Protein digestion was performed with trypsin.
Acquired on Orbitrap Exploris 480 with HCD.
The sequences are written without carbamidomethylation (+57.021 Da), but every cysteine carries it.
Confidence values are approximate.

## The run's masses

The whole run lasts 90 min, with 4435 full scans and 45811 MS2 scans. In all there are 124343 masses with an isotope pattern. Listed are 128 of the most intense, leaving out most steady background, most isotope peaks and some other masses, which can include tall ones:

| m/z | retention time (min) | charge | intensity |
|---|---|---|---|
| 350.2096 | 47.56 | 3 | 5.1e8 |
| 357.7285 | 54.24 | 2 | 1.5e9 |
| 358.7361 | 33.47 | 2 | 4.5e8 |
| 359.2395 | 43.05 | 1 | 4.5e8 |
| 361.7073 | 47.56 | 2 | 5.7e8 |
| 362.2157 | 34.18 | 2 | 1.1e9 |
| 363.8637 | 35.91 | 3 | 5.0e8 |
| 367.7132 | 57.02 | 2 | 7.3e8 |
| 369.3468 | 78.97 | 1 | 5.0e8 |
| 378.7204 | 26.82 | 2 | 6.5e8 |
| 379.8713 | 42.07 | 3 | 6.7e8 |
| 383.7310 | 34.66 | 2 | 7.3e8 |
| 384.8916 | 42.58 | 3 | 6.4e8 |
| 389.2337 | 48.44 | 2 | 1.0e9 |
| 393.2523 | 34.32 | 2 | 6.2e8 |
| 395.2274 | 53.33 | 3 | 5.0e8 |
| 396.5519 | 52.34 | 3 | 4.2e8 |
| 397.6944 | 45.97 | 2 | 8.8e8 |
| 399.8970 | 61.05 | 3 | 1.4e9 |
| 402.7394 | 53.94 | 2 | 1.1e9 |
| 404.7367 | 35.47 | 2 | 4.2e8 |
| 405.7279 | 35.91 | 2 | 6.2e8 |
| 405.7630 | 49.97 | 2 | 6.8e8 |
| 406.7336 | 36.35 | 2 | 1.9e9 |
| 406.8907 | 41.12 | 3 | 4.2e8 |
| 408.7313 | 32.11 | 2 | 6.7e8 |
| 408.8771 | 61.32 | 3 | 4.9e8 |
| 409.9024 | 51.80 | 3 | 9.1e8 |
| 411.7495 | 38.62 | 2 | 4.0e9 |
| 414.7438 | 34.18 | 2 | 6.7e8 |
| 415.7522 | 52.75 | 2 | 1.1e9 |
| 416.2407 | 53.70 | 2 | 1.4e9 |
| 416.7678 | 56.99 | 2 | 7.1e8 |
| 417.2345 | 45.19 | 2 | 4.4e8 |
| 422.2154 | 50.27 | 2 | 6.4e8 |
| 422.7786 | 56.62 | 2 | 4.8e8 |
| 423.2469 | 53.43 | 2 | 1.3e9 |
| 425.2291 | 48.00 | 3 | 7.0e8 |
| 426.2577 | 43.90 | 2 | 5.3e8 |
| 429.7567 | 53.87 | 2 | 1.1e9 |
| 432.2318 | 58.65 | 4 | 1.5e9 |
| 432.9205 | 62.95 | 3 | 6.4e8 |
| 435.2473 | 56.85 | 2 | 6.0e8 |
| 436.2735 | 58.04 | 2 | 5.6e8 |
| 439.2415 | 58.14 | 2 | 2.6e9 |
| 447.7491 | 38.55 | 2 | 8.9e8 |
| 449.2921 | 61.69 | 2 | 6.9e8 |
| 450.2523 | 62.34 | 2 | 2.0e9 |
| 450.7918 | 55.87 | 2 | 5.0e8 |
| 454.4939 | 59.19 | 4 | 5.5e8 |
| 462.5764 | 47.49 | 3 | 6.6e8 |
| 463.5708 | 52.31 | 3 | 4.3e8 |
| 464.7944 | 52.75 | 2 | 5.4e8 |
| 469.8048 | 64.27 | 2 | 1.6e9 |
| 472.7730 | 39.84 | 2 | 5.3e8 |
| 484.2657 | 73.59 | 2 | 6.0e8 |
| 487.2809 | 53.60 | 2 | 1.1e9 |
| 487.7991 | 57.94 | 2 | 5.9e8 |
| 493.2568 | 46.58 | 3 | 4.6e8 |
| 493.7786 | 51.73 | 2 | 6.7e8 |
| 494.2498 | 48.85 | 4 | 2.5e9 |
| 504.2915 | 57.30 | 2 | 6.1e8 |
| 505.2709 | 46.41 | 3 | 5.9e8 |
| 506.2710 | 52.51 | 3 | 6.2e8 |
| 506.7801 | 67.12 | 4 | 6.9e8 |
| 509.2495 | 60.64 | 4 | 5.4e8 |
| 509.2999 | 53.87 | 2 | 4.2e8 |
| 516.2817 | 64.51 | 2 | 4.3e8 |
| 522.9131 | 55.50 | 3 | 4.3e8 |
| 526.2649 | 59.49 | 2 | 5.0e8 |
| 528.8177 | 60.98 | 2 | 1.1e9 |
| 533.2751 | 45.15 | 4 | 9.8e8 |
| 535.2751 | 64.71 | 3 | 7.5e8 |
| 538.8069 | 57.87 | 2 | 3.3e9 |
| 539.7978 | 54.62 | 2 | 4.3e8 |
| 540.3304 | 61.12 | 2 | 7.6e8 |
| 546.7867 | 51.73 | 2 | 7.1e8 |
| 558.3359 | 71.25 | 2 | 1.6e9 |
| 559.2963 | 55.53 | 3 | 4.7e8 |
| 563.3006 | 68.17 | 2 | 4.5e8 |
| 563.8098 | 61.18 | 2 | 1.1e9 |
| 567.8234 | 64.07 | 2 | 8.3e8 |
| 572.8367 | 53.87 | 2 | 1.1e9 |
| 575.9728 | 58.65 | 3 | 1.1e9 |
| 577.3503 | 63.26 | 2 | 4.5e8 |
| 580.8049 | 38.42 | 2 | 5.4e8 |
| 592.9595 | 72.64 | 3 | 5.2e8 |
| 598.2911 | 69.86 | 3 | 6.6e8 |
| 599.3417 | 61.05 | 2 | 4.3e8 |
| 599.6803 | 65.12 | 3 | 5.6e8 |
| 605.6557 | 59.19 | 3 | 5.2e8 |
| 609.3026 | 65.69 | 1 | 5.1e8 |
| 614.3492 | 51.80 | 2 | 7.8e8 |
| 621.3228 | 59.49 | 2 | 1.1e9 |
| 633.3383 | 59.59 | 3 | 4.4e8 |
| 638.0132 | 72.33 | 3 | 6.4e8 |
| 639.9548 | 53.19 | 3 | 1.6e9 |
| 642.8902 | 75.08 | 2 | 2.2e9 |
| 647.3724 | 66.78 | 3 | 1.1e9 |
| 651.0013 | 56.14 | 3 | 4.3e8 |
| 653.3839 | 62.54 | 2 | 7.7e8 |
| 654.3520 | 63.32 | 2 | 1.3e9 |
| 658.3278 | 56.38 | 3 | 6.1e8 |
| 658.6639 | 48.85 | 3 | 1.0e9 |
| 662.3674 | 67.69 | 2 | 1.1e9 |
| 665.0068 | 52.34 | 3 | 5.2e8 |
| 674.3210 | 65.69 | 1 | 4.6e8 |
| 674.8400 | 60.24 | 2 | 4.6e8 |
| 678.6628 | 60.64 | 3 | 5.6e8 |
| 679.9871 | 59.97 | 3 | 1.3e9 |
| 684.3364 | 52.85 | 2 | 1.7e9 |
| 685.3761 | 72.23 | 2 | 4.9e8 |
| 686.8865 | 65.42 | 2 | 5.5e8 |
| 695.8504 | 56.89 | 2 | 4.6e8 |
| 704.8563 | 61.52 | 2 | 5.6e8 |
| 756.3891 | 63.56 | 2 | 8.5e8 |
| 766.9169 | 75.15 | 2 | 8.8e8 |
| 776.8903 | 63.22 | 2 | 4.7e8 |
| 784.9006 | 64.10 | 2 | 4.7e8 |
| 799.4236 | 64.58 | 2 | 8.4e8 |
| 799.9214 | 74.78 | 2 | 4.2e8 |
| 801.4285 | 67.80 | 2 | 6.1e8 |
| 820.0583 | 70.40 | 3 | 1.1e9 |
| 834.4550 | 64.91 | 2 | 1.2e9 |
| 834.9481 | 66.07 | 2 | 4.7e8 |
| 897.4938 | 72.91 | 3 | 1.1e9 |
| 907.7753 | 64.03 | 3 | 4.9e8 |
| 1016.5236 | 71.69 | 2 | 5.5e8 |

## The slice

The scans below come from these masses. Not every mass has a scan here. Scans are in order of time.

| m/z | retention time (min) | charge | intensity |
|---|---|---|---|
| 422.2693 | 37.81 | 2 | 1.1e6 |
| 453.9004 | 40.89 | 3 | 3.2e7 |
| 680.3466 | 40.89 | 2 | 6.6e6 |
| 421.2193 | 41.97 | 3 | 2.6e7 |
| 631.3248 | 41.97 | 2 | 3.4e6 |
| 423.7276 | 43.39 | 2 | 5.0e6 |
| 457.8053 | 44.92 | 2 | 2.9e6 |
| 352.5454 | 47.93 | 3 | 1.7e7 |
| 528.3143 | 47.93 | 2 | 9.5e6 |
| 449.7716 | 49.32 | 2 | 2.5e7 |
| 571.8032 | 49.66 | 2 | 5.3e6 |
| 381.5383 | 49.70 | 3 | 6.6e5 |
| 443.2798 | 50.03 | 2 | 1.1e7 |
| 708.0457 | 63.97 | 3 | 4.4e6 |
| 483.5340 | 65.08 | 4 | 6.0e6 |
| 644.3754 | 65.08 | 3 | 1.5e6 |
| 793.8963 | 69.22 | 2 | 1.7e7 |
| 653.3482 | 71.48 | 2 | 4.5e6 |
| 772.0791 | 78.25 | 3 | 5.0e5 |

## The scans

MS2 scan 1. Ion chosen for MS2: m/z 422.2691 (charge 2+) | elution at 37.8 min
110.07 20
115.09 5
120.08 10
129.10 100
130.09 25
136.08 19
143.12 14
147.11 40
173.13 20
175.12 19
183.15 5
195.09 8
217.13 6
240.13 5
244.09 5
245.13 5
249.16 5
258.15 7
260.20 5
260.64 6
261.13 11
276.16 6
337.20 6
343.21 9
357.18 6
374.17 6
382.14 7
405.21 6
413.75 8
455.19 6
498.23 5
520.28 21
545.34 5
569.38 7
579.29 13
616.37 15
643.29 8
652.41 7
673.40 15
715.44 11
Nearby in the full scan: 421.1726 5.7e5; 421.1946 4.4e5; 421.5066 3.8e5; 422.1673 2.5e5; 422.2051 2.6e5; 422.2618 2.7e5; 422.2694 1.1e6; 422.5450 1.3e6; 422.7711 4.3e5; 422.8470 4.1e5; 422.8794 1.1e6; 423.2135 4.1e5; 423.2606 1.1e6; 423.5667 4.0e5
Proposed sequence: KVQDIIK
ID confidence: 0.95
Close rivals: nothing close
Matched peaks: 129.10 y1-H2O | 130.09 y1-NH3 | 147.11 y1 | 260.20 y2 | 357.18 int. QDI | 413.75 parent-NH3(2+) | 616.37 y5 | 715.44 y6

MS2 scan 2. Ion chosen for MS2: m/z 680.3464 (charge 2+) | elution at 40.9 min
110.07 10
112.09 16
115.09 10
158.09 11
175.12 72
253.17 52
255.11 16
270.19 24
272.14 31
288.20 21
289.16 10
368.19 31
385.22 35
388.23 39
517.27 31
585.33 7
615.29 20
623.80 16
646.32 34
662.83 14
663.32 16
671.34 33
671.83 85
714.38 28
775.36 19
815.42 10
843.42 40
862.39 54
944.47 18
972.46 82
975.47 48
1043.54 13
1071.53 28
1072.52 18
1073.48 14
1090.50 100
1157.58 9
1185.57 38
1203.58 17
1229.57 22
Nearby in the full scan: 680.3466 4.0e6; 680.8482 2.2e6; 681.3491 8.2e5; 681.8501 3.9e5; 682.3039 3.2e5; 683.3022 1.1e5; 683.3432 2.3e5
Proposed sequence: IRDLSEEEVNR
ID confidence: 0.99
Close rivals: nothing close
Matched peaks: 112.09 immonium R-NH3 | 158.09 y1-NH3 | 175.12 y1 | 253.17 b2-NH3 | 270.19 b2 | 272.14 y2-NH3 | 289.16 y2 | 368.19 b3-NH3 | 385.22 b3 | 388.23 y3 | 517.27 y4 | 585.33 b5 | 615.29 y10-NH3(2+) | 623.80 y10(2+) | 646.32 y5 | 671.34 parent-H2O(2+) | 671.83 parent-NH3(2+) | 714.38 b6 | 775.36 y6 | 815.42 a7 | 843.42 b7 | 862.39 y7 | 944.47 a8 | 972.46 b8 | 975.47 y8 | 1043.54 a9 | 1071.53 b9 | 1073.48 y9-NH3 | 1090.50 y9 | 1157.58 a10 | 1185.57 b10 | 1229.57 y10-NH3

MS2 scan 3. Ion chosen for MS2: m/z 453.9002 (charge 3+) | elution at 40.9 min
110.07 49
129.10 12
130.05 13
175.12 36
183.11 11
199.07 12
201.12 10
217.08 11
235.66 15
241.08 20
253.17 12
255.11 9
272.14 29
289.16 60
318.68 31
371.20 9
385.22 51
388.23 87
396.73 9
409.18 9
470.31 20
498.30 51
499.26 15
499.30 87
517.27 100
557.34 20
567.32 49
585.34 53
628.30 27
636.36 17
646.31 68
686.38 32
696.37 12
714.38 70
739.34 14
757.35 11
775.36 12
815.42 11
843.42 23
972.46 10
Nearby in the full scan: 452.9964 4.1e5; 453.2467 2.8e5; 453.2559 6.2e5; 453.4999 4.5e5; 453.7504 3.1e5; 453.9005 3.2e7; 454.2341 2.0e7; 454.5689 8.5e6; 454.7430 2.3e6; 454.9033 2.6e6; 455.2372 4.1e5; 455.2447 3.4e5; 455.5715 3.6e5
Same neutral mass as scan 2, at another charge and at about the same time. Recurring here: that scan's b7, b8, y1, y2, y3, y4, y5 and y6.
Proposed sequence: IRDLSEEEVNR
ID confidence: 0.99
Close rivals: nothing close
Matched peaks: 175.12 y1 | 183.11 int. LS-H2O | 199.07 int. SE-H2O | 201.12 int. LS | 217.08 int. SE | 253.17 b2-NH3 | 272.14 y2-NH3 | 289.16 y2 | 371.20 y3-NH3 | 385.22 b3 | 388.23 y3 | 470.31 a4 | 498.30 b4 | 499.26 y4-H2O | 517.27 y4 | 557.34 a5 | 567.32 b5-H2O | 585.34 b5 | 628.30 y5-H2O | 646.31 y5 | 686.38 a6 | 696.37 b6-H2O | 714.38 b6 | 757.35 y6-H2O | 775.36 y6 | 815.42 a7 | 843.42 b7 | 972.46 b8

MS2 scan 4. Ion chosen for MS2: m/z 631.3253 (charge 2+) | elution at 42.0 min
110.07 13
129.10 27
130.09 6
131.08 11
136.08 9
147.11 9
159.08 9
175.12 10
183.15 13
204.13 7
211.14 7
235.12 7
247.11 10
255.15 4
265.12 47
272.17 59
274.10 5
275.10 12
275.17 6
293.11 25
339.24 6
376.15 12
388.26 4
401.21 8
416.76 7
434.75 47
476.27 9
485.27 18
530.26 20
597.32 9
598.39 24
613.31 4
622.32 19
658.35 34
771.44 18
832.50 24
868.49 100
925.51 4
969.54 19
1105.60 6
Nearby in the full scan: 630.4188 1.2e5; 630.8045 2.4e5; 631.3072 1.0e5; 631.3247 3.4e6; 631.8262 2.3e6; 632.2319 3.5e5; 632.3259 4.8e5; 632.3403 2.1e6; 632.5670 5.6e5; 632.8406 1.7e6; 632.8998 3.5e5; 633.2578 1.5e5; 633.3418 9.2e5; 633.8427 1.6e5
Proposed sequence: EYTPLKEEPR
ID confidence: 0.99
Close rivals: nothing close
Matched peaks: 136.08 immonium Y | 175.12 y1 | 183.15 int. PL-CO | 211.14 int. PL | 255.15 y2-NH3 | 265.12 a2 | 272.17 y2 | 275.10 b2-H2O | 293.11 b2 | 339.24 int. PLK | 376.15 b3-H2O | 401.21 y3 | 434.75 y7(2+) | 476.27 y8-H2O(2+) | 485.27 y8(2+) | 530.26 y4 | 597.32 int. PLKEE | 622.32 parent-H2O(2+) | 658.35 y5 | 771.44 y6 | 868.49 y7 | 969.54 y8

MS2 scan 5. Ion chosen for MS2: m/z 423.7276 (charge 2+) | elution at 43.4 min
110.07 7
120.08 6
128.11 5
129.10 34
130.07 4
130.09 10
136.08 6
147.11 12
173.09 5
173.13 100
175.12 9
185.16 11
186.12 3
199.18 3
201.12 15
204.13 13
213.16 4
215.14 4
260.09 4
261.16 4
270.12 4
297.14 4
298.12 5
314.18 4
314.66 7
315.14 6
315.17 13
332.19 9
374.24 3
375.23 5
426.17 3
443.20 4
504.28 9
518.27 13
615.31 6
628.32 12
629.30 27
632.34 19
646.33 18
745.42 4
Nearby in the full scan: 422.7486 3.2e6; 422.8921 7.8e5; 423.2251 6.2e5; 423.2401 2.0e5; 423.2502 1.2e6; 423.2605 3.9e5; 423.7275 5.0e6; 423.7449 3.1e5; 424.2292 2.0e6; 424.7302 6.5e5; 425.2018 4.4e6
Proposed sequence: SIQWQGK
ID confidence: 0.99
Close rivals: nothing close
Matched peaks: 129.10 y1-H2O | 130.09 y1-NH3 | 147.11 y1 | 173.13 a2 | 186.12 y2-H2O | 201.12 b2 | 204.13 y2 | 314.18 y3-H2O | 315.14 int. QW | 315.17 y3-NH3 | 332.19 y3 | 443.20 int. QWQ | 518.27 y4 | 629.30 y5-NH3 | 646.33 y5

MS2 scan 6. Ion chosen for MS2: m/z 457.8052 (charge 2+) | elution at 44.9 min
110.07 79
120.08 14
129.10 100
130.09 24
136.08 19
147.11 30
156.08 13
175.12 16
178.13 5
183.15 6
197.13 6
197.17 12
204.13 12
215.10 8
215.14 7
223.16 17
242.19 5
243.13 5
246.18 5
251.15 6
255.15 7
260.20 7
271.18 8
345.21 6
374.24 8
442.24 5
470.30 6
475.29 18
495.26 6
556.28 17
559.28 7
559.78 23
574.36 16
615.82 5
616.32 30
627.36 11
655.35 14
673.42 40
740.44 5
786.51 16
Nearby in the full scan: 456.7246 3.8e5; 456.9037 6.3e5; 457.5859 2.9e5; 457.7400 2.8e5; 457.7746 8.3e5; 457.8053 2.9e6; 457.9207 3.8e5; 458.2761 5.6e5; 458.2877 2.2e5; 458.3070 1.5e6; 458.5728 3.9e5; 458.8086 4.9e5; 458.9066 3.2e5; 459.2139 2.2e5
Proposed sequence: KIVLSNIK
ID confidence: 0.95
Close rivals: nothing close
Matched peaks: 129.10 y1-H2O | 130.09 y1-NH3 | 147.11 y1 | 242.19 b2 | 260.20 y2 | 374.24 y3 | 574.36 y5 | 673.42 y6 | 786.51 y7

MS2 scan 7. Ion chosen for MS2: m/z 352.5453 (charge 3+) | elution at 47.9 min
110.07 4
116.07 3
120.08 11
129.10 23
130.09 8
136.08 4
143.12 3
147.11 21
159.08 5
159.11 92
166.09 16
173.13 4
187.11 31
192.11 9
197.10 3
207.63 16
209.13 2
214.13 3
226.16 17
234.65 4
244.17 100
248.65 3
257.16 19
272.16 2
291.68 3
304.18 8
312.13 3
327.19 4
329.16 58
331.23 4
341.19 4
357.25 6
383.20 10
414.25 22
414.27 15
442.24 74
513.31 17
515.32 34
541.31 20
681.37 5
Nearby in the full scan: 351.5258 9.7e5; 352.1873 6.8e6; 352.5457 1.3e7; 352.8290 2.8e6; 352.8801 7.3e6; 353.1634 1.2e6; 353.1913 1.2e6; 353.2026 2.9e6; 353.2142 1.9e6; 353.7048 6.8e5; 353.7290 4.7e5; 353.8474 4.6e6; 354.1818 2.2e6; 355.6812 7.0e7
Proposed sequence: GRDLVTGLPK
ID confidence: 0.99
Close rivals: nothing close
Matched peaks: 129.10 y1-H2O | 130.09 y1-NH3 | 147.11 y1 | 159.08 int. TG | 197.10 b2-NH3 | 214.13 b2 | 226.16 y2-H2O | 244.17 y2 | 272.16 int. TGL | 312.13 b3-NH3 | 329.16 b3 | 341.19 b7-H2O(2+) | 357.25 y3 | 414.25 a4 | 414.27 y4 | 442.24 b4 | 513.31 a5 | 515.32 y5 | 541.31 b5 | 681.37 b7-H2O

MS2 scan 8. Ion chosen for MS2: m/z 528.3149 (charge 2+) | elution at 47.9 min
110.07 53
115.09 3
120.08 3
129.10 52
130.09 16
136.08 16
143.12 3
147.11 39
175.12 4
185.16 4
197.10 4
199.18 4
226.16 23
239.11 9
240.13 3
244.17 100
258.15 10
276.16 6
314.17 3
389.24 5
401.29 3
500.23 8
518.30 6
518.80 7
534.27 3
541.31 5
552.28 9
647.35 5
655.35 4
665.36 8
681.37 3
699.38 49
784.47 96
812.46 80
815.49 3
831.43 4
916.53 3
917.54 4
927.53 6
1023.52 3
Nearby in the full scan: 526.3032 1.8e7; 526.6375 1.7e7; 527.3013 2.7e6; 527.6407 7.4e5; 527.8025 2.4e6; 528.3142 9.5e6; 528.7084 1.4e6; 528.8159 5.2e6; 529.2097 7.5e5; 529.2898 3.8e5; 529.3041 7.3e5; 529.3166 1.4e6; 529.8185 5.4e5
Same neutral mass as scan 7, at another charge and at about the same time. Shared peaks include that scan's b5, y1 and y2.
Proposed sequence: GRDLVTGLPK
ID confidence: 0.90
Close rivals: nothing close
Matched peaks: 129.10 y1-H2O | 130.09 y1-NH3 | 147.11 y1 | 197.10 b2-NH3 | 226.16 y2-H2O | 240.13 int. VTG-H2O | 244.17 y2 | 258.15 int. VTG | 541.31 b5 | 681.37 b7-H2O | 699.38 b7 | 784.47 a8 | 812.46 b8

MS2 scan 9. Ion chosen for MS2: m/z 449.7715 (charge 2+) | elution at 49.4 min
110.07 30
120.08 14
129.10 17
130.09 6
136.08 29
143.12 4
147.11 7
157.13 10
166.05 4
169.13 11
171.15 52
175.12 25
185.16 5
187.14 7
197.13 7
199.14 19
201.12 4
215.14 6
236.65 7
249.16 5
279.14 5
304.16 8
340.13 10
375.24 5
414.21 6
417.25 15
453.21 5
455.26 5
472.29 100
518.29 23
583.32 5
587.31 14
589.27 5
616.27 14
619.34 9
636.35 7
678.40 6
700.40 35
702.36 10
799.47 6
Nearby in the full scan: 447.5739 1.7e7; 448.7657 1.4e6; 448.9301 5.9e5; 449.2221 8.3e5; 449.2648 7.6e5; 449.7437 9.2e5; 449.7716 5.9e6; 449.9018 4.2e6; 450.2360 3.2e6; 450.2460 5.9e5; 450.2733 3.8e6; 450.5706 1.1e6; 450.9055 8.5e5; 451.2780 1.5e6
Proposed sequence: VVIDPVTR
ID confidence: 0.99
Close rivals: nothing close
Matched peaks: 169.13 int. PV-CO | 171.15 a2 | 175.12 y1 | 197.13 int. PV | 199.14 b2 | 201.12 int. VT | 236.65 y4(2+) | 375.24 y3 | 455.26 y4-NH3 | 472.29 y4 | 587.31 y5 | 700.40 y6 | 799.47 y7
Looks chimeric with: YLHSDITTLER (3+), giving 304.16 y2 | 414.21 b3 | 417.25 y3 | 518.29 y4 | 616.27 b5 | 619.34 y5

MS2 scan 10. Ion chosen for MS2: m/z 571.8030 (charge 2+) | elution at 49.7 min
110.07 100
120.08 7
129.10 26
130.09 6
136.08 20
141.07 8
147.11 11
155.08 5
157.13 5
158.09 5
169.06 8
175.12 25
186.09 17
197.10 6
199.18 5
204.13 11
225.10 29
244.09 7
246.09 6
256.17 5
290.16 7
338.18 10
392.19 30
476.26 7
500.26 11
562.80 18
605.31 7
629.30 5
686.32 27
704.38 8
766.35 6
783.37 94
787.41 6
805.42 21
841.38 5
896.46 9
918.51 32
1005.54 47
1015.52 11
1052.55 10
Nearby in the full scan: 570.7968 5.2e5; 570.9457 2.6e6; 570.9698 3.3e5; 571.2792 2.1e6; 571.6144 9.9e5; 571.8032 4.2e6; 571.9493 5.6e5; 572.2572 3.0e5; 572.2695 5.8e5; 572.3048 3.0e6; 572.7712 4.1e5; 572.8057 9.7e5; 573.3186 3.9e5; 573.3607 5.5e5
Proposed sequence: HSLTVEAVMR
ID confidence: 0.99
Close rivals: nothing close
Matched peaks: 110.07 immonium H | 158.09 y1-NH3 | 175.12 y1 | 197.10 a2 | 225.10 b2 | 338.18 b3 | 476.26 y4 | 562.80 parent-H2O(2+) | 605.31 y5 | 704.38 y6 | 787.41 y7-H2O | 805.42 y7 | 918.51 y8 | 1005.54 y9
Looks chimeric with: ANMNEVGVIPGETSHR (3+), giving 186.09 b2 | 500.26 y4 | 629.30 y5 | 686.32 y6 | 783.37 y7 | 896.46 y8 | 1052.55 y10

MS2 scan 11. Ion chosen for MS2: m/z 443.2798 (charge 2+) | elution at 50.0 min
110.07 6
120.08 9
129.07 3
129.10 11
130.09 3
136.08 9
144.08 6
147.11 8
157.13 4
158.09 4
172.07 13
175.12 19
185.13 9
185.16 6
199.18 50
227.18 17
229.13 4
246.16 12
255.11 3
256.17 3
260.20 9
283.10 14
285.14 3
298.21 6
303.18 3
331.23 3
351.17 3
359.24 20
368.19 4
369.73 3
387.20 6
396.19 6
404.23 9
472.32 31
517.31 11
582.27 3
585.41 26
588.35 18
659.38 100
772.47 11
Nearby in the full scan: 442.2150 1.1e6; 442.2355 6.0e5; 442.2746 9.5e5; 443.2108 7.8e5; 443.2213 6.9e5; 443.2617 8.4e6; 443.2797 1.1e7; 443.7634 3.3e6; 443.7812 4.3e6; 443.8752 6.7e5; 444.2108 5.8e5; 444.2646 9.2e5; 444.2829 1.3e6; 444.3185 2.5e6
Proposed sequence: IIAAITGAR
ID confidence: 0.99
Close rivals: nothing close
Matched peaks: 129.07 int. GA | 157.13 int. IA-CO | 158.09 y1-NH3 | 175.12 y1 | 185.13 int. IA | 199.18 a2 | 227.18 b2 | 229.13 y2-NH3 | 246.16 y2 | 256.17 int. IAA | 298.21 b3 | 303.18 y3 | 387.20 y4-NH3 | 404.23 y4 | 517.31 y5 | 588.35 y6 | 659.38 y7 | 772.47 y8

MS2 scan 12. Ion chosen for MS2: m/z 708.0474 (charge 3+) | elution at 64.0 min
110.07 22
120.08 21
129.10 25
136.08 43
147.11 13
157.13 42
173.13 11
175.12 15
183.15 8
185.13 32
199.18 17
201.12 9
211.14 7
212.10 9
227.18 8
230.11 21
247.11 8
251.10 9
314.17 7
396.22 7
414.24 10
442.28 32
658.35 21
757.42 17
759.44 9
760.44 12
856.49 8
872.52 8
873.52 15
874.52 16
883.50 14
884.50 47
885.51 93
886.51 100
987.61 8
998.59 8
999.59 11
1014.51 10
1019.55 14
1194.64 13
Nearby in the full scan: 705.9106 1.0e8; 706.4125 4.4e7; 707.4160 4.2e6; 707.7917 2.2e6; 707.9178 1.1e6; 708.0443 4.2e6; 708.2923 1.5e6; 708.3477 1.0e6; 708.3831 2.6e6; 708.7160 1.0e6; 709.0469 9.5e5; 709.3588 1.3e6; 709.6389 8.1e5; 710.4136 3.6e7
Proposed sequence: ALEALTTEVTEQTVFDVKK
ID confidence: 0.60
Close rivals: nothing close
Matched peaks: 120.08 immonium F | 129.10 y1-H2O | 147.11 y1 | 157.13 a2 | 185.13 b2 | 314.17 b3 | 1194.64 y10

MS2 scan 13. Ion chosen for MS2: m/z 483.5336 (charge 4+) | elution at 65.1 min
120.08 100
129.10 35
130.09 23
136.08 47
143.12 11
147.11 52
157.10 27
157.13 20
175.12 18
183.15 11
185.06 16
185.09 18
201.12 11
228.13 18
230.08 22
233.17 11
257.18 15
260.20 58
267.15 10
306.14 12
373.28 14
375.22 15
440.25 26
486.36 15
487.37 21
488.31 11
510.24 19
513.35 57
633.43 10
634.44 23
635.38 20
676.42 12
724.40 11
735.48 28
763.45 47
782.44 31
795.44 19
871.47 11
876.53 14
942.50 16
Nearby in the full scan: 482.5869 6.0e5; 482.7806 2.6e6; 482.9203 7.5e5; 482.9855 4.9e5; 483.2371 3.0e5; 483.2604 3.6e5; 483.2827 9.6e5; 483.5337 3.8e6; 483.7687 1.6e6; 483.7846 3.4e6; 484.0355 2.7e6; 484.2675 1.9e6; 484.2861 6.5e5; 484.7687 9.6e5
Proposed sequence: LADERLPLFLSYPIKR
ID confidence: 0.90
Close rivals: nothing close
Matched peaks: 120.08 immonium F | 136.08 immonium Y | 157.13 a2 | 175.12 y1 | 257.18 y4(2+) | 513.35 y4 | 676.42 y5 | 763.45 y6 | 795.44 b7 | 876.53 y7

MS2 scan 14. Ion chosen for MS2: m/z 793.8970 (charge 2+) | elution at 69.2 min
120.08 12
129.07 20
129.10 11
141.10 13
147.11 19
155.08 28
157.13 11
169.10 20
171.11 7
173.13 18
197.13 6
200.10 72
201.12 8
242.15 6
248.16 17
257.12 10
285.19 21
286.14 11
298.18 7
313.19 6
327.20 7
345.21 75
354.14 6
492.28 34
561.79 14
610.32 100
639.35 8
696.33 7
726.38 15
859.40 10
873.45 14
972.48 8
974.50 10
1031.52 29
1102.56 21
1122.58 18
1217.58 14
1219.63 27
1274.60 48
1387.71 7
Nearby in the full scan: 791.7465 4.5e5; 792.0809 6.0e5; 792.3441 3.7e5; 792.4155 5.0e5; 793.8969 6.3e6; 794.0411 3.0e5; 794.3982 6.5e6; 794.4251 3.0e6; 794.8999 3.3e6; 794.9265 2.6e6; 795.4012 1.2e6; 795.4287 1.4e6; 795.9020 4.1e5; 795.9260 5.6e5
Proposed sequence: AGALGDAGTFSFFPTK
ID confidence: 0.99
Close rivals: nothing close
Matched peaks: 120.08 immonium F | 129.07 b2 | 129.10 y1-H2O | 147.11 y1 | 171.11 int. LG | 200.10 b3 | 242.15 int. GAL | 248.16 y2 | 285.19 a4 | 286.14 int. LGD | 313.19 b4 | 327.20 y3-H2O | 345.21 y3 | 492.28 y4 | 639.35 y5 | 696.33 b9-H2O | 726.38 y6 | 873.45 y7 | 974.50 y8 | 1031.52 y9 | 1102.56 y10 | 1217.58 y11 | 1274.60 y12

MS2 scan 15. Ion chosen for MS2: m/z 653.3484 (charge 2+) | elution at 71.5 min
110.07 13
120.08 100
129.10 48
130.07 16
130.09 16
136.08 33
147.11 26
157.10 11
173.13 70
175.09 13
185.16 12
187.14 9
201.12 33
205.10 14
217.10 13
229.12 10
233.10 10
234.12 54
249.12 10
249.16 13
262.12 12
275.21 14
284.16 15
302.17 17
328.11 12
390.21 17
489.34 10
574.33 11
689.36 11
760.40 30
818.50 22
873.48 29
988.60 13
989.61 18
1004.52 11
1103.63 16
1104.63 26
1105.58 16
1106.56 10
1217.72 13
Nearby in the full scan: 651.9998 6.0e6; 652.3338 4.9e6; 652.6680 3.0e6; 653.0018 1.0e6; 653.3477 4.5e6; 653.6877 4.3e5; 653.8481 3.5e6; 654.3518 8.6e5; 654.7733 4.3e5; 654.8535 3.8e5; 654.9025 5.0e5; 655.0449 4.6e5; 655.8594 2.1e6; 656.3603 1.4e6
Proposed sequence: SITMIADALGWK
ID confidence: 0.99
Close rivals: nothing close
Matched peaks: 129.10 y1-H2O | 130.09 y1-NH3 | 147.11 y1 | 173.13 a2 | 201.12 b2 | 284.16 b3-H2O | 302.17 b3 | 390.21 y3 | 574.33 y5 | 689.36 y6 | 760.40 y7 | 873.48 y8 | 1004.52 y9 | 1105.58 y10

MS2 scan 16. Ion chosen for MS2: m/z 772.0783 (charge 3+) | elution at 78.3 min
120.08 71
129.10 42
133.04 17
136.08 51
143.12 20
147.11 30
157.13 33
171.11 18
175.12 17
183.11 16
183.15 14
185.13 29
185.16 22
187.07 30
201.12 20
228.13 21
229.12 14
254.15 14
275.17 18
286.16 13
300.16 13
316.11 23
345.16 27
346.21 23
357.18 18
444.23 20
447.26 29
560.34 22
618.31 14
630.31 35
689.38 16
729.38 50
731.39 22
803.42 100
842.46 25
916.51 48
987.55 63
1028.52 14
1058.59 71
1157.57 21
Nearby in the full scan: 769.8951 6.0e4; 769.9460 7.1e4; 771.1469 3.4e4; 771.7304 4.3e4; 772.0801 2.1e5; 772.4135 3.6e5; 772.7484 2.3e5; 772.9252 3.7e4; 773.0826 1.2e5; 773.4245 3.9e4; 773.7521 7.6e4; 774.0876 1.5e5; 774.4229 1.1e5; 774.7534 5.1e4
Proposed sequence: LACVWVIGEEVAAINELTAGAK
ID confidence: 0.99
Close rivals: nothing close
Matched peaks: 129.10 y1-H2O | 133.04 immonium C(cam) | 143.12 int. IG-CO | 147.11 y1 | 157.13 a2 | 171.11 int. IG | 185.13 b2 | 187.07 int. GE | 201.12 y2-NH3 | 228.13 int. IN | 229.12 int. EV | 275.17 y3 | 286.16 int. VW | 300.16 int. IGE | 316.11 int. GEE | 345.16 b3 | 346.21 y4 | 357.18 int. INE | 444.23 b4 | 447.26 y5 | 560.34 y6 | 630.31 b5 | 689.38 y7 | 729.38 b6 | 803.42 y8 | 842.46 b7 | 916.51 y9 | 987.55 y10 | 1028.52 b9 | 1058.59 y11 | 1157.57 b10

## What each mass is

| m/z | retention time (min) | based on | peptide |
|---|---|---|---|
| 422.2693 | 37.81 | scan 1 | KVQDIIK |
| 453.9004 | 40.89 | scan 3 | IRDLSEEEVNR |
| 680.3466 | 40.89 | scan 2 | IRDLSEEEVNR |
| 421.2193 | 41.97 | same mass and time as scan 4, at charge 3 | EYTPLKEEPR |
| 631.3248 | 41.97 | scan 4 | EYTPLKEEPR |
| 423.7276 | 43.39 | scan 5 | SIQWQGK |
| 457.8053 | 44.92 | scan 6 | KIVLSNIK |
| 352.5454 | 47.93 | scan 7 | GRDLVTGLPK |
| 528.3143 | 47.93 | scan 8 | GRDLVTGLPK |
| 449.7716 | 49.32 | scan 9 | VVIDPVTR |
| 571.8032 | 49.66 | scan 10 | HSLTVEAVMR |
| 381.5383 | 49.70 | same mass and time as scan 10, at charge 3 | HSLTVEAVMR |
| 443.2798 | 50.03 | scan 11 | IIAAITGAR |
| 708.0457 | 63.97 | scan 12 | ALEALTTEVTEQTVFDVKK (uncertain) |
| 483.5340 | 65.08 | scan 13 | LADERLPLFLSYPIKR |
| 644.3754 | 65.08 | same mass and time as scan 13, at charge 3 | LADERLPLFLSYPIKR |
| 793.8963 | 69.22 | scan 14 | AGALGDAGTFSFFPTK |
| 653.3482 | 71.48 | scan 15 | SITMIADALGWK |
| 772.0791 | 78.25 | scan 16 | LACVWVIGEEVAAINELTAGAK |